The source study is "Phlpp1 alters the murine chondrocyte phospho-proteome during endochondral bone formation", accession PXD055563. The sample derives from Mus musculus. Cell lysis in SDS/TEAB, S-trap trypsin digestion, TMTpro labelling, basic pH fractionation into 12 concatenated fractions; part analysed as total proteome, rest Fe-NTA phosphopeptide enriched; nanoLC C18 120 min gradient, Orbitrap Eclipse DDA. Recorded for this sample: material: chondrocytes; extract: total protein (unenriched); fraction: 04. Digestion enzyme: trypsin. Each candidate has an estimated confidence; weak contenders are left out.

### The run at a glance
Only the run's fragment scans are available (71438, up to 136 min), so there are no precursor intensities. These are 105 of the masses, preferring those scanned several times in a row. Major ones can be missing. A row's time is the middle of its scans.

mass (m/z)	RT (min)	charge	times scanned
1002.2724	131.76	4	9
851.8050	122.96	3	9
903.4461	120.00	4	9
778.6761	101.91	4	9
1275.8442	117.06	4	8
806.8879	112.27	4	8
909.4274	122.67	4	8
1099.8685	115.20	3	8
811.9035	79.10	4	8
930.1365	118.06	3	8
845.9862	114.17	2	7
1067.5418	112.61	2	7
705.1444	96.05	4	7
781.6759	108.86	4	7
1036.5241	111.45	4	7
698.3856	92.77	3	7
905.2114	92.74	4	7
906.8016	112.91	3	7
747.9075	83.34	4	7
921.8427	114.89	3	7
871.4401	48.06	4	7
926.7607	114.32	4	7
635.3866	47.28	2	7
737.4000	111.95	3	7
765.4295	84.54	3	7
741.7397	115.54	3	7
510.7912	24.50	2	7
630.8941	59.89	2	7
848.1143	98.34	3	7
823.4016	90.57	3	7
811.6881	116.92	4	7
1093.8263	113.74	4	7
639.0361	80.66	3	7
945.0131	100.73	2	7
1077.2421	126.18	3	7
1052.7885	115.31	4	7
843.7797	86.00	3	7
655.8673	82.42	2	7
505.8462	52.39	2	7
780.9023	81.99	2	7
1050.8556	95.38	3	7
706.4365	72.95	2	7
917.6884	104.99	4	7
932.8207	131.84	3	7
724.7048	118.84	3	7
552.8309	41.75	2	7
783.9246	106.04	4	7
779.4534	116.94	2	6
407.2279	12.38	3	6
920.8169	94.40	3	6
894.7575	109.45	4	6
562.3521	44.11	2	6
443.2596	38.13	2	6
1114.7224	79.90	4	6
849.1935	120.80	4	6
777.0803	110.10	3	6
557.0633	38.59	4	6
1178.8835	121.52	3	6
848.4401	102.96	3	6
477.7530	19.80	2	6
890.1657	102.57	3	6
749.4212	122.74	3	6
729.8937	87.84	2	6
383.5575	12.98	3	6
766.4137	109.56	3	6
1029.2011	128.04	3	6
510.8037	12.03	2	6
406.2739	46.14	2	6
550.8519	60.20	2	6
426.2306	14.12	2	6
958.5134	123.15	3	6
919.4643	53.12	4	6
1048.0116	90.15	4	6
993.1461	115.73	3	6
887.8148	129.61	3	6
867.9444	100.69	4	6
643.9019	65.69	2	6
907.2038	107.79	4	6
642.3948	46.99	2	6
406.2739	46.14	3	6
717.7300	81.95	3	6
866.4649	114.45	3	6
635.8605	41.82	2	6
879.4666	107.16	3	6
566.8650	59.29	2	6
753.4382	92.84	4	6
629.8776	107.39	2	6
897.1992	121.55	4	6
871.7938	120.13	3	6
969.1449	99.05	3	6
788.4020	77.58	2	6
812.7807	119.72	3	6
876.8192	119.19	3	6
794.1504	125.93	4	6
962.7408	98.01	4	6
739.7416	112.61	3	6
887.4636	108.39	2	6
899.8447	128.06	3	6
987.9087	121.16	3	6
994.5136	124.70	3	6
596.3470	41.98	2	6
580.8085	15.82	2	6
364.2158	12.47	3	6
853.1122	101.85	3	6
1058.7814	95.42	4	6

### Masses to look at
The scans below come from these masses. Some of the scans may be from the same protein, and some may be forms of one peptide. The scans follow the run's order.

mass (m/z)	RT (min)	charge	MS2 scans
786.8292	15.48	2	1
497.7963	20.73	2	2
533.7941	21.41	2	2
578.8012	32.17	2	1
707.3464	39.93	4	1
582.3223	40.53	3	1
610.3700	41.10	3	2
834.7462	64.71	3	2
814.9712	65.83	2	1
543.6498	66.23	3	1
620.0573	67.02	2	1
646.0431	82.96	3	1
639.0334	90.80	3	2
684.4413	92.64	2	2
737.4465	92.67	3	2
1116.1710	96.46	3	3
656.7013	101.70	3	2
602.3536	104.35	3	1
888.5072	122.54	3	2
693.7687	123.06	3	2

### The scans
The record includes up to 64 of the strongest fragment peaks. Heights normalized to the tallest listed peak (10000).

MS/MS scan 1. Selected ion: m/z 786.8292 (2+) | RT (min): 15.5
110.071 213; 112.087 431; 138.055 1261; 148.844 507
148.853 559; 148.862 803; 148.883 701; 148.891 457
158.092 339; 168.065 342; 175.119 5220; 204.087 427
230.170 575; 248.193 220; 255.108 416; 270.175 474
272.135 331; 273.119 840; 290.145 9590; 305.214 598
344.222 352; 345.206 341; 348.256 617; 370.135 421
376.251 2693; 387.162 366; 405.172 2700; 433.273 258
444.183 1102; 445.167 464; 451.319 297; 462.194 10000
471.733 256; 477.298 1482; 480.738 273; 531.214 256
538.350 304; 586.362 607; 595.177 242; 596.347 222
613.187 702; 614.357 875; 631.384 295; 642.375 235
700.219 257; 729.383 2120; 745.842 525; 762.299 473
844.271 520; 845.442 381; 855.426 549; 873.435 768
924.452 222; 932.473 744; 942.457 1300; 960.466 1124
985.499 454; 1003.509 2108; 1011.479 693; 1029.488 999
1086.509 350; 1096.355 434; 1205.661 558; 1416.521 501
Best candidate: [+304.2071]-ATHDGSSC[+47.9847]GDDR [highly likely]
Protein: Lysosome-associated membrane glycoprotein 2 (Lamp2, P17047)
Fragment ions: y4 462.194, y2 290.145, y1 175.119, y3 405.172, b1 376.251, b4 729.383, b2 477.298, b7-18 942.457, b7 960.466, y4-18 444.183, b3 614.357, y2-17 273.119, b6 873.435, a7 932.473, y5 613.187, a1 348.256, a3 586.362, cleaved tag 305.214, b6-18 855.426, y8 844.271, y4-17 445.167, y10 1096.355, imm. R-17 112.087, a6 845.442, y3-18 387.162, y1-17 158.092, y2-18 272.135, b7^2 480.738, y6 700.219, b7-18^2 471.733, y5-18 595.177, b3-18 596.347, imm. H 110.071

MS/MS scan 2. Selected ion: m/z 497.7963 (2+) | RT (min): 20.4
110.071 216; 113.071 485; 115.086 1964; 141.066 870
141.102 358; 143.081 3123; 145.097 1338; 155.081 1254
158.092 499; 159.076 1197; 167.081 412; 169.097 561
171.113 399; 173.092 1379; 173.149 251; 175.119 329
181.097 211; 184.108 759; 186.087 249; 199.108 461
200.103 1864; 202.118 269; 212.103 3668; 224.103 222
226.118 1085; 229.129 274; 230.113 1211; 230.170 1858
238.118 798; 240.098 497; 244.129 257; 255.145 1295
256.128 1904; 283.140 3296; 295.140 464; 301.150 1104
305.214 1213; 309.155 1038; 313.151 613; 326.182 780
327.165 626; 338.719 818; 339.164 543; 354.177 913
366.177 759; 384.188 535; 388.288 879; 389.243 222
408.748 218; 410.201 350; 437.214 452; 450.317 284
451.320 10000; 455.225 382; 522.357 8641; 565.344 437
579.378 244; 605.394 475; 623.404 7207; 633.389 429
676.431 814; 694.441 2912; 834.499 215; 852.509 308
Best candidate: AAGTATAK[+304.2071] [almost certain]
Protein: Histone H1.4 (H1-4, P43274)
Fragment ions: y1 451.320, y2 522.357, y3 623.404, internal AGT-18 212.103, b4-18 283.140, b2 143.081, y4 694.441, a2 115.086, b3 200.103, internal TA 173.092, internal TA-28 145.097, internal TA-18 155.081, cleaved tag 305.214, internal AGT 230.113, internal GT 159.076, b4 301.150, internal ATA-18 226.118, b5-18 354.177, internal GT-18 141.066, y4-18^2 338.719, y4-18 676.431, y3-18 605.394, b6-18 455.225, y6 852.509, internal ATA 244.129, y5-18^2 389.243, y6-18 834.499

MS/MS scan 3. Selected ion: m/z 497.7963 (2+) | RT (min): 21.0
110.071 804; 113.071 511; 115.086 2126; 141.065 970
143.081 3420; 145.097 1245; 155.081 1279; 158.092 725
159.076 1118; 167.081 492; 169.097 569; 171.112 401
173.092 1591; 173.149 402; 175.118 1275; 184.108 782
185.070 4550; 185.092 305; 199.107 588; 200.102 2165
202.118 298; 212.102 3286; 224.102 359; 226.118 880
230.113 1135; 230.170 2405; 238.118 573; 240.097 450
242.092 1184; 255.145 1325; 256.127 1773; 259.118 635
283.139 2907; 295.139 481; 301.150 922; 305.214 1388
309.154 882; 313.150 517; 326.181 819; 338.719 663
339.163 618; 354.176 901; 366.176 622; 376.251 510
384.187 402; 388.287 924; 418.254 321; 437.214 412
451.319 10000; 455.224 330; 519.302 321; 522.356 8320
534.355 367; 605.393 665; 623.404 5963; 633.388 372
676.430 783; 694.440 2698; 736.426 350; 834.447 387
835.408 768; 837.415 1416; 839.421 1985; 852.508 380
Same precursor as scan 2. Shared peaks include that scan's b2, b3, b4, y1, y2, y3, y4 and y6.
Best candidate: AAGTATAK[+304.2071] [almost certain]
Protein: Histone H1.4 (H1-4, P43274)
Fragment ions: y1 451.319, y2 522.356, y3 623.404, b2 143.081, internal AGT-18 212.102, b4-18 283.139, y4 694.440, b3 200.102, a2 115.086, internal TA 173.092, cleaved tag 305.214, internal TA-18 155.081, internal TA-28 145.097, internal AGT 230.113, internal GT 159.076, internal GT-18 141.065, b4 301.150, b5-18 354.176, y4-18 676.430, y3-18 605.393, y4-18^2 338.719, y6 852.508, b6-18 455.224

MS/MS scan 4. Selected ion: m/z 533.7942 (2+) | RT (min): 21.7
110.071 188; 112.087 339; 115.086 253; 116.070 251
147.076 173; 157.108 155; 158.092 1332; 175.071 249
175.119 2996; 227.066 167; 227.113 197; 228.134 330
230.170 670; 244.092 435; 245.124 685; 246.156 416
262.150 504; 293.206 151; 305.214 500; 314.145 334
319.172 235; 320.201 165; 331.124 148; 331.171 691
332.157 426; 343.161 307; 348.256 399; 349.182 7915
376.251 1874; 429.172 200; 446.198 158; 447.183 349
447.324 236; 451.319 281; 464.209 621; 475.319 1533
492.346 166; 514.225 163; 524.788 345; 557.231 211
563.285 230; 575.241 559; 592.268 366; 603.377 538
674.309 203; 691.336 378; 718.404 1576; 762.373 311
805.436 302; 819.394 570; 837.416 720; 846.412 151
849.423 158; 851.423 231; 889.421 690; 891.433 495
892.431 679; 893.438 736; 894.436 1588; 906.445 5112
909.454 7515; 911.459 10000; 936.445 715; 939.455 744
Best candidate: [+304.2071]-AVQN[+0.9840]SSR [almost certain]
Protein: Protein LYRIC (Mtdh, Q80WJ7)
Fragment ions: y3 349.182, y1 175.119, b1 376.251, b4 718.404, b2 475.319, y1-17 158.092, y3-18 331.171, y2-17 245.124, y4 464.209, y5-17 575.241, b3 603.377, y2 262.150, cleaved tag 305.214, y3-17 332.157, a1 348.256, y6 691.336, y5 592.268, y4-17 447.183, precursor-18^2 524.788, imm. R-17 112.087, internal VQN[+0.9840] 343.161, b5 805.436, a2 447.324, y6-17 674.309, y4-18 446.198, y1-18 157.108, internal QN[+0.9840]S 331.124

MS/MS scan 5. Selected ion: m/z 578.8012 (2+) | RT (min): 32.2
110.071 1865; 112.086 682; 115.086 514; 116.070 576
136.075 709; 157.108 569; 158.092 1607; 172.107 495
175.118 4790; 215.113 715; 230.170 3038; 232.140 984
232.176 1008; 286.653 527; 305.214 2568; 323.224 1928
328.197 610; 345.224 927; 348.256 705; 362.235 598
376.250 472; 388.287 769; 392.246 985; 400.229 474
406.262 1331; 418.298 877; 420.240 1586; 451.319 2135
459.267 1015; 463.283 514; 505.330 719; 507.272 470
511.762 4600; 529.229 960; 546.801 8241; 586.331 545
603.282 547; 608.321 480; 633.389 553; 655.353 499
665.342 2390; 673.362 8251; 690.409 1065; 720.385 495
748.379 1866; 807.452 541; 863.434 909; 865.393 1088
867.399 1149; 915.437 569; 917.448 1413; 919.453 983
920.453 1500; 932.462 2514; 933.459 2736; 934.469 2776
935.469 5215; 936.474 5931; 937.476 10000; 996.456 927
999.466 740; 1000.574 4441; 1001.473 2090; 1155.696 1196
Best candidate: [+304.2071]-DSTGM[+15.9949]LGR [highly likely]
Protein: RUS family member 1 (Rusf1, Q91W34)
Fragment ions: y7-64 673.362, precursor-64^2 546.801, y1 175.118, cleaved tag 305.214, b4 665.342, b5-64 748.379, y1-17 158.092, b1 420.240, a1 392.246, y2 232.140, y3 345.224, y2-17 215.113, imm. R-17 112.086, y3-17 328.197, y1-18 157.108, y6-64 586.331, b3 608.321, b2 507.272

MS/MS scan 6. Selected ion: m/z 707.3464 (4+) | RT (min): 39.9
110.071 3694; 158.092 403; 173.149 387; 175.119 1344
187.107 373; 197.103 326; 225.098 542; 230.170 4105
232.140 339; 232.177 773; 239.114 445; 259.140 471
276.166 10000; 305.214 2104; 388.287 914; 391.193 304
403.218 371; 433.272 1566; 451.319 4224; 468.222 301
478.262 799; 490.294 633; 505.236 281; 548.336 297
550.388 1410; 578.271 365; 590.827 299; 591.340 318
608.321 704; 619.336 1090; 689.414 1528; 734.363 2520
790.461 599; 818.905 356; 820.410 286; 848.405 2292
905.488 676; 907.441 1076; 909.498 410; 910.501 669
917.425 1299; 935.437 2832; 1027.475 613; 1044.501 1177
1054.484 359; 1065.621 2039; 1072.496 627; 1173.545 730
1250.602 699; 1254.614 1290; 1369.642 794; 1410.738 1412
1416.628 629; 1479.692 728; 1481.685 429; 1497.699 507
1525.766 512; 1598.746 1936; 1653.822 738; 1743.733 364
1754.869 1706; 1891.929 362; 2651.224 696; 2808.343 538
Best candidate: [+304.2071]-QGEDNSHTQDTEDLEK[+304.2071]DTR [almost certain]
Protein: Protein LYRIC (Mtdh, Q80WJ7)
Fragment ions: y2 276.166, imm. H 110.071, b6 935.437, b4 734.363, b5 848.405, cleaved tag 305.214, y6 1065.621, y12 1754.869, b1 433.272, y9 1410.738, y1 175.119, b6-18 917.425, a7 1044.501, b3 619.336, a6 907.441, y11 1653.822, b8 1173.545, b2 490.294, b10 1416.628, b7 1072.496, internal DLEK[+304.2071] 790.461, internal SH 225.098, y10 1525.766, y2-17 259.140, internal HT 239.114, y1-17 158.092, b8-18^2 578.271, b13-18 1743.733, y13 1891.929, b7-18 1054.484, y11-17^2 818.905, internal SH-28 197.103, a3 591.340, y3 391.193, y7^2 590.827, internal K[+304.2071]D 548.336, a5 820.410

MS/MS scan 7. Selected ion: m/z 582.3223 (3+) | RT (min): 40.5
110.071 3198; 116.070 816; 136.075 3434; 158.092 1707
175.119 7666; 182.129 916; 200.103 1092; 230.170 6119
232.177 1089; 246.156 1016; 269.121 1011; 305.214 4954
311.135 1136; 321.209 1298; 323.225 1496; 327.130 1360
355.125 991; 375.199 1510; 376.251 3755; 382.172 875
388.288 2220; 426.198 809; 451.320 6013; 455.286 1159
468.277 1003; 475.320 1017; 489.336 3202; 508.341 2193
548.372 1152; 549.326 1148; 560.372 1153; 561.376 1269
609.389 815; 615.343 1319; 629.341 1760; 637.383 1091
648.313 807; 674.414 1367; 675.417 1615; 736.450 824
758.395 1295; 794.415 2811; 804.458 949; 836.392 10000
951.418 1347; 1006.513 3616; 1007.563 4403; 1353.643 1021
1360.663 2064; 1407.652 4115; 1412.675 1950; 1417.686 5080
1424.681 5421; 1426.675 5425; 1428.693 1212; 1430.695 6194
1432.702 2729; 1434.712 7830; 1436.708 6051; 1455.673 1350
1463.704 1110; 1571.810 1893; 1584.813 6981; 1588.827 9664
Best candidate: [+304.2071]-GK[+304.2071]DTSC[+57.0215]LAER [almost certain]
Protein: Protein canopy homolog 3 (Cnpy3, Q9DAU1)
Fragment ions: y7 836.392, y1 175.119, cleaved tag 305.214, b6^2 629.341, y1-17 158.092, y3 375.199, y8 951.418, b3^2 455.286, b5^2 549.326, y5 648.313

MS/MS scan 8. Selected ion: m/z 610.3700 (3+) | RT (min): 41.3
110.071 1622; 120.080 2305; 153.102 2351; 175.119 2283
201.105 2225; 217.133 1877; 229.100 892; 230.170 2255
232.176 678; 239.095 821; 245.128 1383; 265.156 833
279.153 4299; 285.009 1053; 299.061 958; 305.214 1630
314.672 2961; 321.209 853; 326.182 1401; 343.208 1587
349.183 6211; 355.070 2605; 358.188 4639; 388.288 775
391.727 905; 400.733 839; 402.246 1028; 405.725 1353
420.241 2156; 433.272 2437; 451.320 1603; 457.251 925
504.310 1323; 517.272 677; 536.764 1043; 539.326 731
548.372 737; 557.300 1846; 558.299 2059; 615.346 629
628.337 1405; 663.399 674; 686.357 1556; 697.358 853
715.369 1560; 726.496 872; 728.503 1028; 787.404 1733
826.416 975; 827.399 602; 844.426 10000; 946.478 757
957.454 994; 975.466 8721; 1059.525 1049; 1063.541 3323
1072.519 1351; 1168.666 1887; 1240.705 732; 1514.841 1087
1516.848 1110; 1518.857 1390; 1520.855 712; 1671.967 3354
Best candidate: [+304.2071]-QAPETDK[+304.2071]K[+304.2071] [highly likely]
Protein: Protein LYRIC (Mtdh, Q80WJ7)
Fragment ions: b1 433.272, cleaved tag 305.214, y1 451.320, b2 504.310, b6 946.478, y6^2 663.399

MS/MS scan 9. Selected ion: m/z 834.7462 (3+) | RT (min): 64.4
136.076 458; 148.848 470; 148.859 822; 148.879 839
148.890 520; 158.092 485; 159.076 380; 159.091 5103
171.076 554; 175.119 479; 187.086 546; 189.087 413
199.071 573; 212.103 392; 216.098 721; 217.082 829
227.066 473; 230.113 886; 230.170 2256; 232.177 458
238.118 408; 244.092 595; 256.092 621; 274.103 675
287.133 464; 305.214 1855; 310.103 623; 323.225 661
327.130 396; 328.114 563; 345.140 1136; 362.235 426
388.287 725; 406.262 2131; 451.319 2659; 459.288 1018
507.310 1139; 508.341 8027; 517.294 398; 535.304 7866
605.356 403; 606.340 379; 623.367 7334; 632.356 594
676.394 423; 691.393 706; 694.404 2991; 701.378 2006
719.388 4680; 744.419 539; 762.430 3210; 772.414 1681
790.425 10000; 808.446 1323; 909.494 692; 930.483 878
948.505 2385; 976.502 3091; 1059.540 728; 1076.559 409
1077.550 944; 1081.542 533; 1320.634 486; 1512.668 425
Best candidate: [+304.2071]-TEPSAWTQDTGDTNAN[+0.9840]GK[+304.2071] [almost certain]
Protein: Protein LYRIC (Mtdh, Q80WJ7)
Fragment ions: b5 790.425, y2 508.341, b2 535.304, y3 623.367, imm. W 159.091, b4 719.388, a5 762.430, b6 976.502, y4 694.404, y1 451.319, a6 948.505, b1 406.262, b4-18 701.378, cleaved tag 305.214, b5-18 772.414, y5 808.446, a2 507.310, internal TQD 345.140, b7 1077.550, internal TQ 230.113, internal DT 217.082, b7-18 1059.540, internal TN 216.098, a4 691.393, y6 909.494, internal DTG 274.103, internal DTG-18 256.092, internal QD 244.092, b3 632.356, internal DT-18 199.071, y8 1081.542, b9 1320.634, internal TNA 287.133, y4-18 676.394, internal DT-28 189.087, y3-18 605.356, b2-18 517.294, internal TQD-18 327.130, internal TQ-18 212.103, internal SA 159.076, y3-17 606.340

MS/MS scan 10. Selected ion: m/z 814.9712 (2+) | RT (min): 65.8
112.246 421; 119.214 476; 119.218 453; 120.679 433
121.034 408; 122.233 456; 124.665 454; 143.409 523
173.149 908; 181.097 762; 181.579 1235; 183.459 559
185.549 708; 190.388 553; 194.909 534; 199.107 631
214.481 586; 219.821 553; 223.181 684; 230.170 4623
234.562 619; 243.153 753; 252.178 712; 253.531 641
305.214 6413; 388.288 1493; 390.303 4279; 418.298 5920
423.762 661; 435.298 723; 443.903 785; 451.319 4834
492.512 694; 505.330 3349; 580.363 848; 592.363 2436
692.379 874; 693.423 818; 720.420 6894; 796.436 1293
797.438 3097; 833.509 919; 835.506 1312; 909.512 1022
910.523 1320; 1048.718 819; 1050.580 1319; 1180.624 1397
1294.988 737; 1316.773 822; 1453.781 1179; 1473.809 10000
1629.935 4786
Best candidate: [+304.2071]-LSSQLSEEK[+304.2071] [almost certain]
Protein: Protein LYRIC (Mtdh, Q80WJ7)
Fragment ions: b4 720.420, cleaved tag 305.214, b1 418.298, y1 451.319, a1 390.303, b2 505.330, b3 592.363, y4 796.436, y5 909.512, b5 833.509, y3-17 692.379, y2 580.363

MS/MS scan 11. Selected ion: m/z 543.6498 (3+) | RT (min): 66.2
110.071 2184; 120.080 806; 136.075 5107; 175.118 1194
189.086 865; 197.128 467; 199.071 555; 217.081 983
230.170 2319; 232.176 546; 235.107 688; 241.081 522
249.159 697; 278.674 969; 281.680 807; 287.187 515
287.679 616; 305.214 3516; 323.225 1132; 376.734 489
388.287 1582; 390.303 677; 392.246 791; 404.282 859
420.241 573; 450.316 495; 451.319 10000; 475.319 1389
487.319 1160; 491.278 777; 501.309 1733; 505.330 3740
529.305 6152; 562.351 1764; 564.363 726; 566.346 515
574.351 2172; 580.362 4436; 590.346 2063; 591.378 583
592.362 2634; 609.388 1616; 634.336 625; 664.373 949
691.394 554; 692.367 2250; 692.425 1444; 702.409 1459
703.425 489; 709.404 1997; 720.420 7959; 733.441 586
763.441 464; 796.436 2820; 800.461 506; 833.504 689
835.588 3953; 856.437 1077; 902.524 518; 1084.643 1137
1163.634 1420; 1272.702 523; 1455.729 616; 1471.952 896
The same neutral mass as scan 10, at another charge and at about the same time. Recurring here: that scan's b2, b3, b4, b5, y1, y2 and y4.
Best candidate: [+304.2071]-LSSQLSEEK[+304.2071] [almost certain]
Protein: Protein LYRIC (Mtdh, Q80WJ7)
Fragment ions: y1 451.319, b4 720.420, y2 580.362, b2 505.330, cleaved tag 305.214, y4 796.436, b3 592.362, b3-18 574.351, y3 709.404, y2-18 562.351, b4-18 702.409, a4 692.425, b2-18 487.319, internal SE 217.081, internal SE-28 189.086, y2-18^2 281.680, a3 564.363, b5 833.504, a1 390.303, internal SE-18 199.071, y3-18 691.394, b6-18 902.524

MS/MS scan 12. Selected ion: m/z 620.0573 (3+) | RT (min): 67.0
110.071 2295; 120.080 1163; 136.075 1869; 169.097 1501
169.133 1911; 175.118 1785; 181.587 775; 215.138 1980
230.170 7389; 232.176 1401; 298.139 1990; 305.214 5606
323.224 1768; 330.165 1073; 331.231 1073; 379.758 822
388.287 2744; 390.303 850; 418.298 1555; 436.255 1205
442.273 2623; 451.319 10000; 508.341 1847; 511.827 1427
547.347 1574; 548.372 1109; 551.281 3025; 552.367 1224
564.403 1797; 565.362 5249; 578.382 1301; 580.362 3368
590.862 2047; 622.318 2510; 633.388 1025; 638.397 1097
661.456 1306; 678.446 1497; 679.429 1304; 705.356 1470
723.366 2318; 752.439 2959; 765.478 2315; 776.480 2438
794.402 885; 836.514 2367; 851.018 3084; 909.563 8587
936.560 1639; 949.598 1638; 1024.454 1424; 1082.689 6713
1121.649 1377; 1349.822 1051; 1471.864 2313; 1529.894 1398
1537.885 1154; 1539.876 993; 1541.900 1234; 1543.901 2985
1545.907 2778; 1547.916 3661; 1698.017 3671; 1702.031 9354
Best candidate: [+304.2071]-K[+304.2071]GDIASLGGK[+304.2071] [almost certain]
Protein: Protein canopy homolog 3 (Cnpy3, Q9DAU1)
Fragment ions: y1 451.319, b3 909.563, cleaved tag 305.214, y3 565.362, y6 836.514, y5 765.478, b6^2 590.862, y2 508.341, y7 949.598, b5^2 547.347, y4 678.446, b4^2 511.827, y9 1121.649, b7-18^2 638.397

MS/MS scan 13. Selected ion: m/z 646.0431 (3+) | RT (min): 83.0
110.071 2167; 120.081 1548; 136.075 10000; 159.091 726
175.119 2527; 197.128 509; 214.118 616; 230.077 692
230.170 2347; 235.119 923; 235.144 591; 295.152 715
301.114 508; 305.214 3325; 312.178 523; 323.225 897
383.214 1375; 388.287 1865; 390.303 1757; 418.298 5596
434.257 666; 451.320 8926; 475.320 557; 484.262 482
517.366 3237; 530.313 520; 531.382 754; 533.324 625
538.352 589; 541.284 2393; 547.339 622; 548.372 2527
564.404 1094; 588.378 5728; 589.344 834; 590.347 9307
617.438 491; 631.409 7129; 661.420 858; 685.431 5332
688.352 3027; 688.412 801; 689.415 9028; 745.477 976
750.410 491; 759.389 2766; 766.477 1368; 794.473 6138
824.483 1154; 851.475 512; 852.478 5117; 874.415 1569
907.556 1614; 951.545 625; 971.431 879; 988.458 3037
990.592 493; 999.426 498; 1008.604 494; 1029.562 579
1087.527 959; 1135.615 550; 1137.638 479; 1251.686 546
Best candidate: [+304.2071]-IVNYLTENPHK[+304.2071] [almost certain]
Protein: Transient receptor potential cation channel subfamily V member 4 (Trpv4, Q9EPK8)
Fragment ions: imm. Y 136.075, y1 451.320, b3 631.409, b4 794.473, y2 588.378, b1 418.298, y3 685.431, cleaved tag 305.214, b2 517.366, imm. H 110.071, a1 390.303, b5 907.556, a4 766.477, internal PH 235.119, internal VN 214.118, y6 1029.562, b8 1251.686, b6 1008.604, b6-18 990.592, b7 1137.638

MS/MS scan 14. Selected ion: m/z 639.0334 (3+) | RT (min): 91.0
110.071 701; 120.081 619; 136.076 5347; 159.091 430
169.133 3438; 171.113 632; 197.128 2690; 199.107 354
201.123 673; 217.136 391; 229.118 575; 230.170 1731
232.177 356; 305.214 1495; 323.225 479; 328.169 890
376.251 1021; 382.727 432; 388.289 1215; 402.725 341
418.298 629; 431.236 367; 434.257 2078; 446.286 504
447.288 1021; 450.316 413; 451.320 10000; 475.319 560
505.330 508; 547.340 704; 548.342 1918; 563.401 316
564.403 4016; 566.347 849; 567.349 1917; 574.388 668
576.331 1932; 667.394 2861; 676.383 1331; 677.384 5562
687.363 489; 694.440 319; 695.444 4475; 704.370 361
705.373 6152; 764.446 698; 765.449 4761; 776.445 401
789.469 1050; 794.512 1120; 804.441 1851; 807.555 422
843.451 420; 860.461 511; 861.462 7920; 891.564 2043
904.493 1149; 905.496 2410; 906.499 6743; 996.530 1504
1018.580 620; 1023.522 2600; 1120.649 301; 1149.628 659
Best candidate: [+304.2071]-AAEEVGYPVMIK[+304.2071] [almost certain]
Protein: Acetyl-CoA carboxylase 1 (Acaca, Q5SWU9)
Fragment ions: y1 451.320, b6 861.462, b4 705.373, imm. Y 136.076, y3 695.444, y2 564.403, internal PV-28 169.133, internal PV 197.128, y5 891.564, b3 576.331, b5 804.441, cleaved tag 305.214, y4 794.512, b1 376.251, b2 447.288, internal PVM 328.169, internal EV-28 201.123, internal EV 229.118, y5^2 446.286, b4-18 687.363, b6-18 843.451, a5 776.445

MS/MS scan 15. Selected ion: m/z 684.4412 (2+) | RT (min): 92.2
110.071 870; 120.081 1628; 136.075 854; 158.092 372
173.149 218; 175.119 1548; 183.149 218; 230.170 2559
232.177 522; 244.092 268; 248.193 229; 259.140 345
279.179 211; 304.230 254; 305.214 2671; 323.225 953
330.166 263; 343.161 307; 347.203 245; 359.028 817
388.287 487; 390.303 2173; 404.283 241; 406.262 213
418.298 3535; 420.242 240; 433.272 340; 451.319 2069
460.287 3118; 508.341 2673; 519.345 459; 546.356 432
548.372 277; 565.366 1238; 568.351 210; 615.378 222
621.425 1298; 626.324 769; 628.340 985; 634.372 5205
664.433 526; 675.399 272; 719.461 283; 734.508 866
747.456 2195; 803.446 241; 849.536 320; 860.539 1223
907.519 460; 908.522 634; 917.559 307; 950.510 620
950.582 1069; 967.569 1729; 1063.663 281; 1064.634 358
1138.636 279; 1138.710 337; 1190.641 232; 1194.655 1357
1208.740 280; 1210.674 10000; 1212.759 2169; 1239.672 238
Best candidate: [+304.2071]-ITDIIGK[+304.2071] [highly likely]
Protein: Acetyl-CoA carboxylase 1 (Acaca, Q5SWU9) (or a close relative)
Fragment ions: b3 634.372, b1 418.298, y2 508.341, cleaved tag 305.214, b4 747.456, a1 390.303, y1 451.319, y3 621.425, b5 860.539, y6 950.582, y4 734.508, b2 519.345, y5 849.536, b6 917.559, a4 719.461, internal TDI 330.166

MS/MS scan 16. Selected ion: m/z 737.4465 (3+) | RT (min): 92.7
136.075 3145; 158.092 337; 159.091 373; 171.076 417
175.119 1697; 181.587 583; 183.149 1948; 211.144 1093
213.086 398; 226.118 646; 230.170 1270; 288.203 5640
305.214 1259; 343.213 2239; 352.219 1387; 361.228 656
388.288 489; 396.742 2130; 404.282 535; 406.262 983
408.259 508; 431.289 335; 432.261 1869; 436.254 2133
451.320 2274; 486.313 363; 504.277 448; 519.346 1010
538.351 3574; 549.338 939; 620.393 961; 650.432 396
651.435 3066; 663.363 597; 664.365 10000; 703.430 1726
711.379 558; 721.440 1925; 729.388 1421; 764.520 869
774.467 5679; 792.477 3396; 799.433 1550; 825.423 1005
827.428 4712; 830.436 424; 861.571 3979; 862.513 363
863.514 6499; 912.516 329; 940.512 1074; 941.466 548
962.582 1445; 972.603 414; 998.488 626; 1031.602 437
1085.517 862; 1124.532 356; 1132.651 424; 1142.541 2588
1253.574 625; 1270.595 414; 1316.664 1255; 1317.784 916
Best candidate: [+304.2071]-TLTTAAVSTAQPILSK[+304.2071] [almost certain]
Protein: Perilipin-3 (Plin3, Q9DBG5)
Fragment ions: b6 863.514, b5-18 774.467, y5 861.571, y2 538.351, b5 792.477, y3 651.435, y1 451.320, b4 721.440, b4-18 703.430, b7 962.582, cleaved tag 305.214, b2 519.346, b1 406.262, b3 620.393, y4 764.520, b8-18 1031.602, b9-18 1132.651, y6-17 972.603, y6-18^2 486.313, y5^2 431.289

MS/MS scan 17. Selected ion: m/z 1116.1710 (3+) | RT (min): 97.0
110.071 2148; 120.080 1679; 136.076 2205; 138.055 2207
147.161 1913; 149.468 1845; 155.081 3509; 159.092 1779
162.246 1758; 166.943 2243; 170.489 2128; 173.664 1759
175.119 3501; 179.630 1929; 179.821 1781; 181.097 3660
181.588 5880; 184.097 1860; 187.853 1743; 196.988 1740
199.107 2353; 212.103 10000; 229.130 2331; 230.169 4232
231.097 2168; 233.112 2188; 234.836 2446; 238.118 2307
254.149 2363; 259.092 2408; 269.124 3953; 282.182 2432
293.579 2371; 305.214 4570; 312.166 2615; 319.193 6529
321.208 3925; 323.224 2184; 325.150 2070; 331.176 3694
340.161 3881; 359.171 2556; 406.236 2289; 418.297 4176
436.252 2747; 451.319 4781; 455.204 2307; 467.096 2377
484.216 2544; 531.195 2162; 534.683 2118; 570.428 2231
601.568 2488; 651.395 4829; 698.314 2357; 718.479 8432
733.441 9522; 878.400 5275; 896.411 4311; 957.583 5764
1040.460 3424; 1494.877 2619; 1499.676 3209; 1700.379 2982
Best candidate: unassigned

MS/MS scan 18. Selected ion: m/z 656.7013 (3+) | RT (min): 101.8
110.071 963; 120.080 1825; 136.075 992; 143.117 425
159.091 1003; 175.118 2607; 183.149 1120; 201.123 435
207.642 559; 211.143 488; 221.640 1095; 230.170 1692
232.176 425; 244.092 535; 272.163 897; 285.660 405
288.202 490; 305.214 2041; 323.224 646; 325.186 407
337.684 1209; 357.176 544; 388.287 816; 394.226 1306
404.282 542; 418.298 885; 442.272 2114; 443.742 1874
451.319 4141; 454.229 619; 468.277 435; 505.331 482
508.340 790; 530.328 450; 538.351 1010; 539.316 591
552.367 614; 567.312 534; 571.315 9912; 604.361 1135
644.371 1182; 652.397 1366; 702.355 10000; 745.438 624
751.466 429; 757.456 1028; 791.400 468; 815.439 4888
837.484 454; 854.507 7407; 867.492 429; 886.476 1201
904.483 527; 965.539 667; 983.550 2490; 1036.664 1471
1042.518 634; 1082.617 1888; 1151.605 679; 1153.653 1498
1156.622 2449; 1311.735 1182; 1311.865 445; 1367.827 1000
Best candidate: [+304.2071]-HEMLAVEPINELLR [almost certain]
Protein: Transient receptor potential cation channel subfamily V member 4 (Trpv4, Q9EPK8)
Fragment ions: b3 702.355, b2 571.315, y7 854.507, b4 815.439, y1 175.118, y8 983.550, b1 442.272, cleaved tag 305.214, y9 1082.617, b5^2 443.742, y10 1153.653, b5 886.476, y5 644.371, internal PI-28 183.149, b1^2 221.640, y6 757.456, imm. H 110.071, y8-18 965.539, internal EPIN 454.229, internal INE 357.176, internal NE 244.092, internal PINEL 567.312, y2 288.202, internal PI 211.143, y7-17 837.484, y4 530.328, internal PIN 325.186

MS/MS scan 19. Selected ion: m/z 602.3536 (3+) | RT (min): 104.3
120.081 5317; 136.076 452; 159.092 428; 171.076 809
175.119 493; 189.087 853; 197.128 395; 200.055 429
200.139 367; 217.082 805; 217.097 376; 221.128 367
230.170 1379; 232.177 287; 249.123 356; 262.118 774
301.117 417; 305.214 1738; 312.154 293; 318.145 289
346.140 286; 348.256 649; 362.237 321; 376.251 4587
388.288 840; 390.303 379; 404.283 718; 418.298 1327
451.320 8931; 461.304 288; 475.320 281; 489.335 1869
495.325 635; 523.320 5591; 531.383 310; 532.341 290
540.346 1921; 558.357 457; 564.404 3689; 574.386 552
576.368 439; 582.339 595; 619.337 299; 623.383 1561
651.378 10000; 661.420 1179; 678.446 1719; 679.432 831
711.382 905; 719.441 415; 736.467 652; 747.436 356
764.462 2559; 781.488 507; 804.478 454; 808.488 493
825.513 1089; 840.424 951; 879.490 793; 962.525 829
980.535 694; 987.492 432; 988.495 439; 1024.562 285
Best candidate: [+304.2071]-AFQIN[+0.9840]TFNLK[+304.2071] [almost certain]
Protein: Lysosome-associated membrane glycoprotein 2 (Lamp2, P17047)
Fragment ions: b3 651.378, y1 451.320, b2 523.320, imm. F 120.081, b1 376.251, y2 564.404, b4 764.462, cleaved tag 305.214, y3 678.446, a3 623.383, y3-17 661.420, y4 825.513, internal N[+0.9840]T-28 189.087, b6-18 962.525, internal N[+0.9840]T 217.082, b5 879.490, internal FN 262.118, b6 980.535, a4 736.467, a1 348.256, a2 495.325, y4-17 808.488, internal TF-28 221.128, internal TF 249.123, b4-17 747.436, y6-17 1024.562

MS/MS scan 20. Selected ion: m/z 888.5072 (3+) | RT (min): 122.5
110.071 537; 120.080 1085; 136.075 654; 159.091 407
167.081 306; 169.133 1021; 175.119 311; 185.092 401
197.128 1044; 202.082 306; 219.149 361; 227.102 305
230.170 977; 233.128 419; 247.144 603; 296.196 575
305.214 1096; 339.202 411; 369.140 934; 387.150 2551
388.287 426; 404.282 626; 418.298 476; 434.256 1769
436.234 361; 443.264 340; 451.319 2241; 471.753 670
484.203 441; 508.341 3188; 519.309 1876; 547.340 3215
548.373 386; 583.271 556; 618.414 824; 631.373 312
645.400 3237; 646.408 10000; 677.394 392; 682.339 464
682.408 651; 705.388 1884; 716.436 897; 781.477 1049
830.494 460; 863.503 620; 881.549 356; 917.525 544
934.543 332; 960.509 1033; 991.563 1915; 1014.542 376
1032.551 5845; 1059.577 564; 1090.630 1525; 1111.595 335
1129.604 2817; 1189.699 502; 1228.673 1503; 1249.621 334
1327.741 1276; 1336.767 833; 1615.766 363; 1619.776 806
Best candidate: [+304.2071]-ELVPSSDPVVFVVGAFAHGK[+304.2071] [almost certain]
Protein: Ribosomal RNA small subunit methyltransferase NEP1 (Emg1, O35130)
Fragment ions: b3 646.408, b7 1032.551, y3 645.400, b2 547.340, y2 508.341, b8 1129.604, internal PSSD 387.150, y1 451.319, y7 991.563, b1 434.256, y8 1090.630, b9 1228.673, b10 1327.741, cleaved tag 305.214, imm. F 120.080, internal VP 197.128, internal VP-28 169.133, y4 716.436, y10 1336.767, a3 618.414, y5 863.503, internal VF 247.144, internal PVV 296.196, internal PSSDPV 583.271, b6 917.525, imm. H 110.071, y9 1189.699, b5 830.494, internal PSSDP 484.203, internal PS 185.092, b7-18 1014.542, internal VF-28 219.149, internal PVVF 443.264, b8-18 1111.595, y6 934.543, internal PS-18 167.081

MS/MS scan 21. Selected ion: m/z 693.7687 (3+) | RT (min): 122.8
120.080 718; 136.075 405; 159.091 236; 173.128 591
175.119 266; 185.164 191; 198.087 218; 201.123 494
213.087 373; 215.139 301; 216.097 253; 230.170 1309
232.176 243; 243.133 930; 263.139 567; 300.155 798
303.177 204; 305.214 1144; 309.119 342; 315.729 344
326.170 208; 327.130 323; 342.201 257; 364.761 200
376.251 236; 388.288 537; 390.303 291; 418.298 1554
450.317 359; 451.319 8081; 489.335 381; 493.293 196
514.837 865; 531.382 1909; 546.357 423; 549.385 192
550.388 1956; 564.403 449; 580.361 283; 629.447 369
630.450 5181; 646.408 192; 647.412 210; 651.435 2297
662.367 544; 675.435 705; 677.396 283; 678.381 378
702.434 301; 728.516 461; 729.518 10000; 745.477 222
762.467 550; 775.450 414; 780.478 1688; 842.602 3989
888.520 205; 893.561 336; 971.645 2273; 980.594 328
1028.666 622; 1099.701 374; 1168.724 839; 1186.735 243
Best candidate: [+304.2071]-LIVVLEGASLETVK[+304.2071] [almost certain]
Protein: Ribosomal RNA small subunit methyltransferase NEP1 (Emg1, O35130)
Fragment ions: b4 729.518, y1 451.319, b3 630.450, b5 842.602, y3 651.435, b6 971.645, y2 550.388, b2 531.382, y4 780.478, b1 418.298, cleaved tag 305.214, internal LE 243.133, b9-18 1168.724, internal LEG 300.155, b7 1028.666, internal SL-28 173.128, y4-18 762.467, internal SL 201.123, b8 1099.701, y5 893.561, y6 980.594, internal LE-28 215.139, a1 390.303, internal VLE 342.201, internal GAS 216.097, b9 1186.735, internal GAS-18 198.087

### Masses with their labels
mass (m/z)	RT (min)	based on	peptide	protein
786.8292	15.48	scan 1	[+304.2071]-ATHDGSSC[+47.9847]GDDR	Lamp2
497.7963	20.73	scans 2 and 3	AAGTATAK[+304.2071]	H1-4
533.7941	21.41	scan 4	[+304.2071]-AVQN[+0.9840]SSR	Mtdh
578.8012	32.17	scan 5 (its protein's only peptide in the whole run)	[+304.2071]-DSTGM[+15.9949]LGR	Rusf1 (rests on one peptide)
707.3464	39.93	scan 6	[+304.2071]-QGEDNSHTQDTEDLEK[+304.2071]DTR	Mtdh
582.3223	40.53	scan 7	[+304.2071]-GK[+304.2071]DTSC[+57.0215]LAER	Cnpy3
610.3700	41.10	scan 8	[+304.2071]-QAPETDK[+304.2071]K[+304.2071]	Mtdh
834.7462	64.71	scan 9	[+304.2071]-TEPSAWTQDTGDTNAN[+0.9840]GK[+304.2071]	Mtdh
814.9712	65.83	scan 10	[+304.2071]-LSSQLSEEK[+304.2071]	Mtdh
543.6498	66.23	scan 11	[+304.2071]-LSSQLSEEK[+304.2071]	Mtdh
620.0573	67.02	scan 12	[+304.2071]-K[+304.2071]GDIASLGGK[+304.2071]	Cnpy3
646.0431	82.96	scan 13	[+304.2071]-IVNYLTENPHK[+304.2071]	Trpv4
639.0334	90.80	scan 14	[+304.2071]-AAEEVGYPVMIK[+304.2071]	Acaca
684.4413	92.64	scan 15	[+304.2071]-ITDIIGK[+304.2071]	Acaca (or a close relative)
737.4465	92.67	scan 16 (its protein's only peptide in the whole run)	[+304.2071]-TLTTAAVSTAQPILSK[+304.2071]	Plin3 (rests on one peptide)
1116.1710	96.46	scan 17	unlabelled	-
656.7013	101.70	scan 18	[+304.2071]-HEMLAVEPINELLR	Trpv4
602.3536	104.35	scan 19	[+304.2071]-AFQIN[+0.9840]TFNLK[+304.2071]	Lamp2
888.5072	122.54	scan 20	[+304.2071]-ELVPSSDPVVFVVGAFAHGK[+304.2071]	Emg1
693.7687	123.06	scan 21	[+304.2071]-LIVVLEGASLETVK[+304.2071]	Emg1

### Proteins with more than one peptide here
- Scans 1 and 19: 2 peptides of Lysosome-associated membrane glycoprotein 2 (Lamp2, P17047). These scans cover residues 68-79 and 347-356 of its 415 residues.
- Scans 4, 6, 8, 9, 10 and 11: 5 peptides of Protein LYRIC (Mtdh, Q80WJ7). These scans cover residues 150-157, 174-180, 292-300, 314-331 and 449-467 of its 579 residues.
- Scans 7 and 12: 2 peptides of Protein canopy homolog 3 (Cnpy3, Q9DAU1). These scans cover residues 201-210 and 215-224 of its 276 residues.
- Scans 13 and 18: 2 peptides of Transient receptor potential cation channel subfamily V member 4 (Trpv4, Q9EPK8). These scans cover residues 300-310 and 447-460 of its 871 residues.
- Scans 14 and 15: 2 peptides of Acetyl-CoA carboxylase 1 (Acaca, Q5SWU9). These scans cover residues 299-310 and 1781-1787 of its 2345 residues. 1 of the peptides could also come from a close relative.
- Scans 20 and 21: 2 peptides of Ribosomal RNA small subunit methyltransferase NEP1 (Emg1, O35130). These scans cover residues 43-56 and 188-207 of its 244 residues.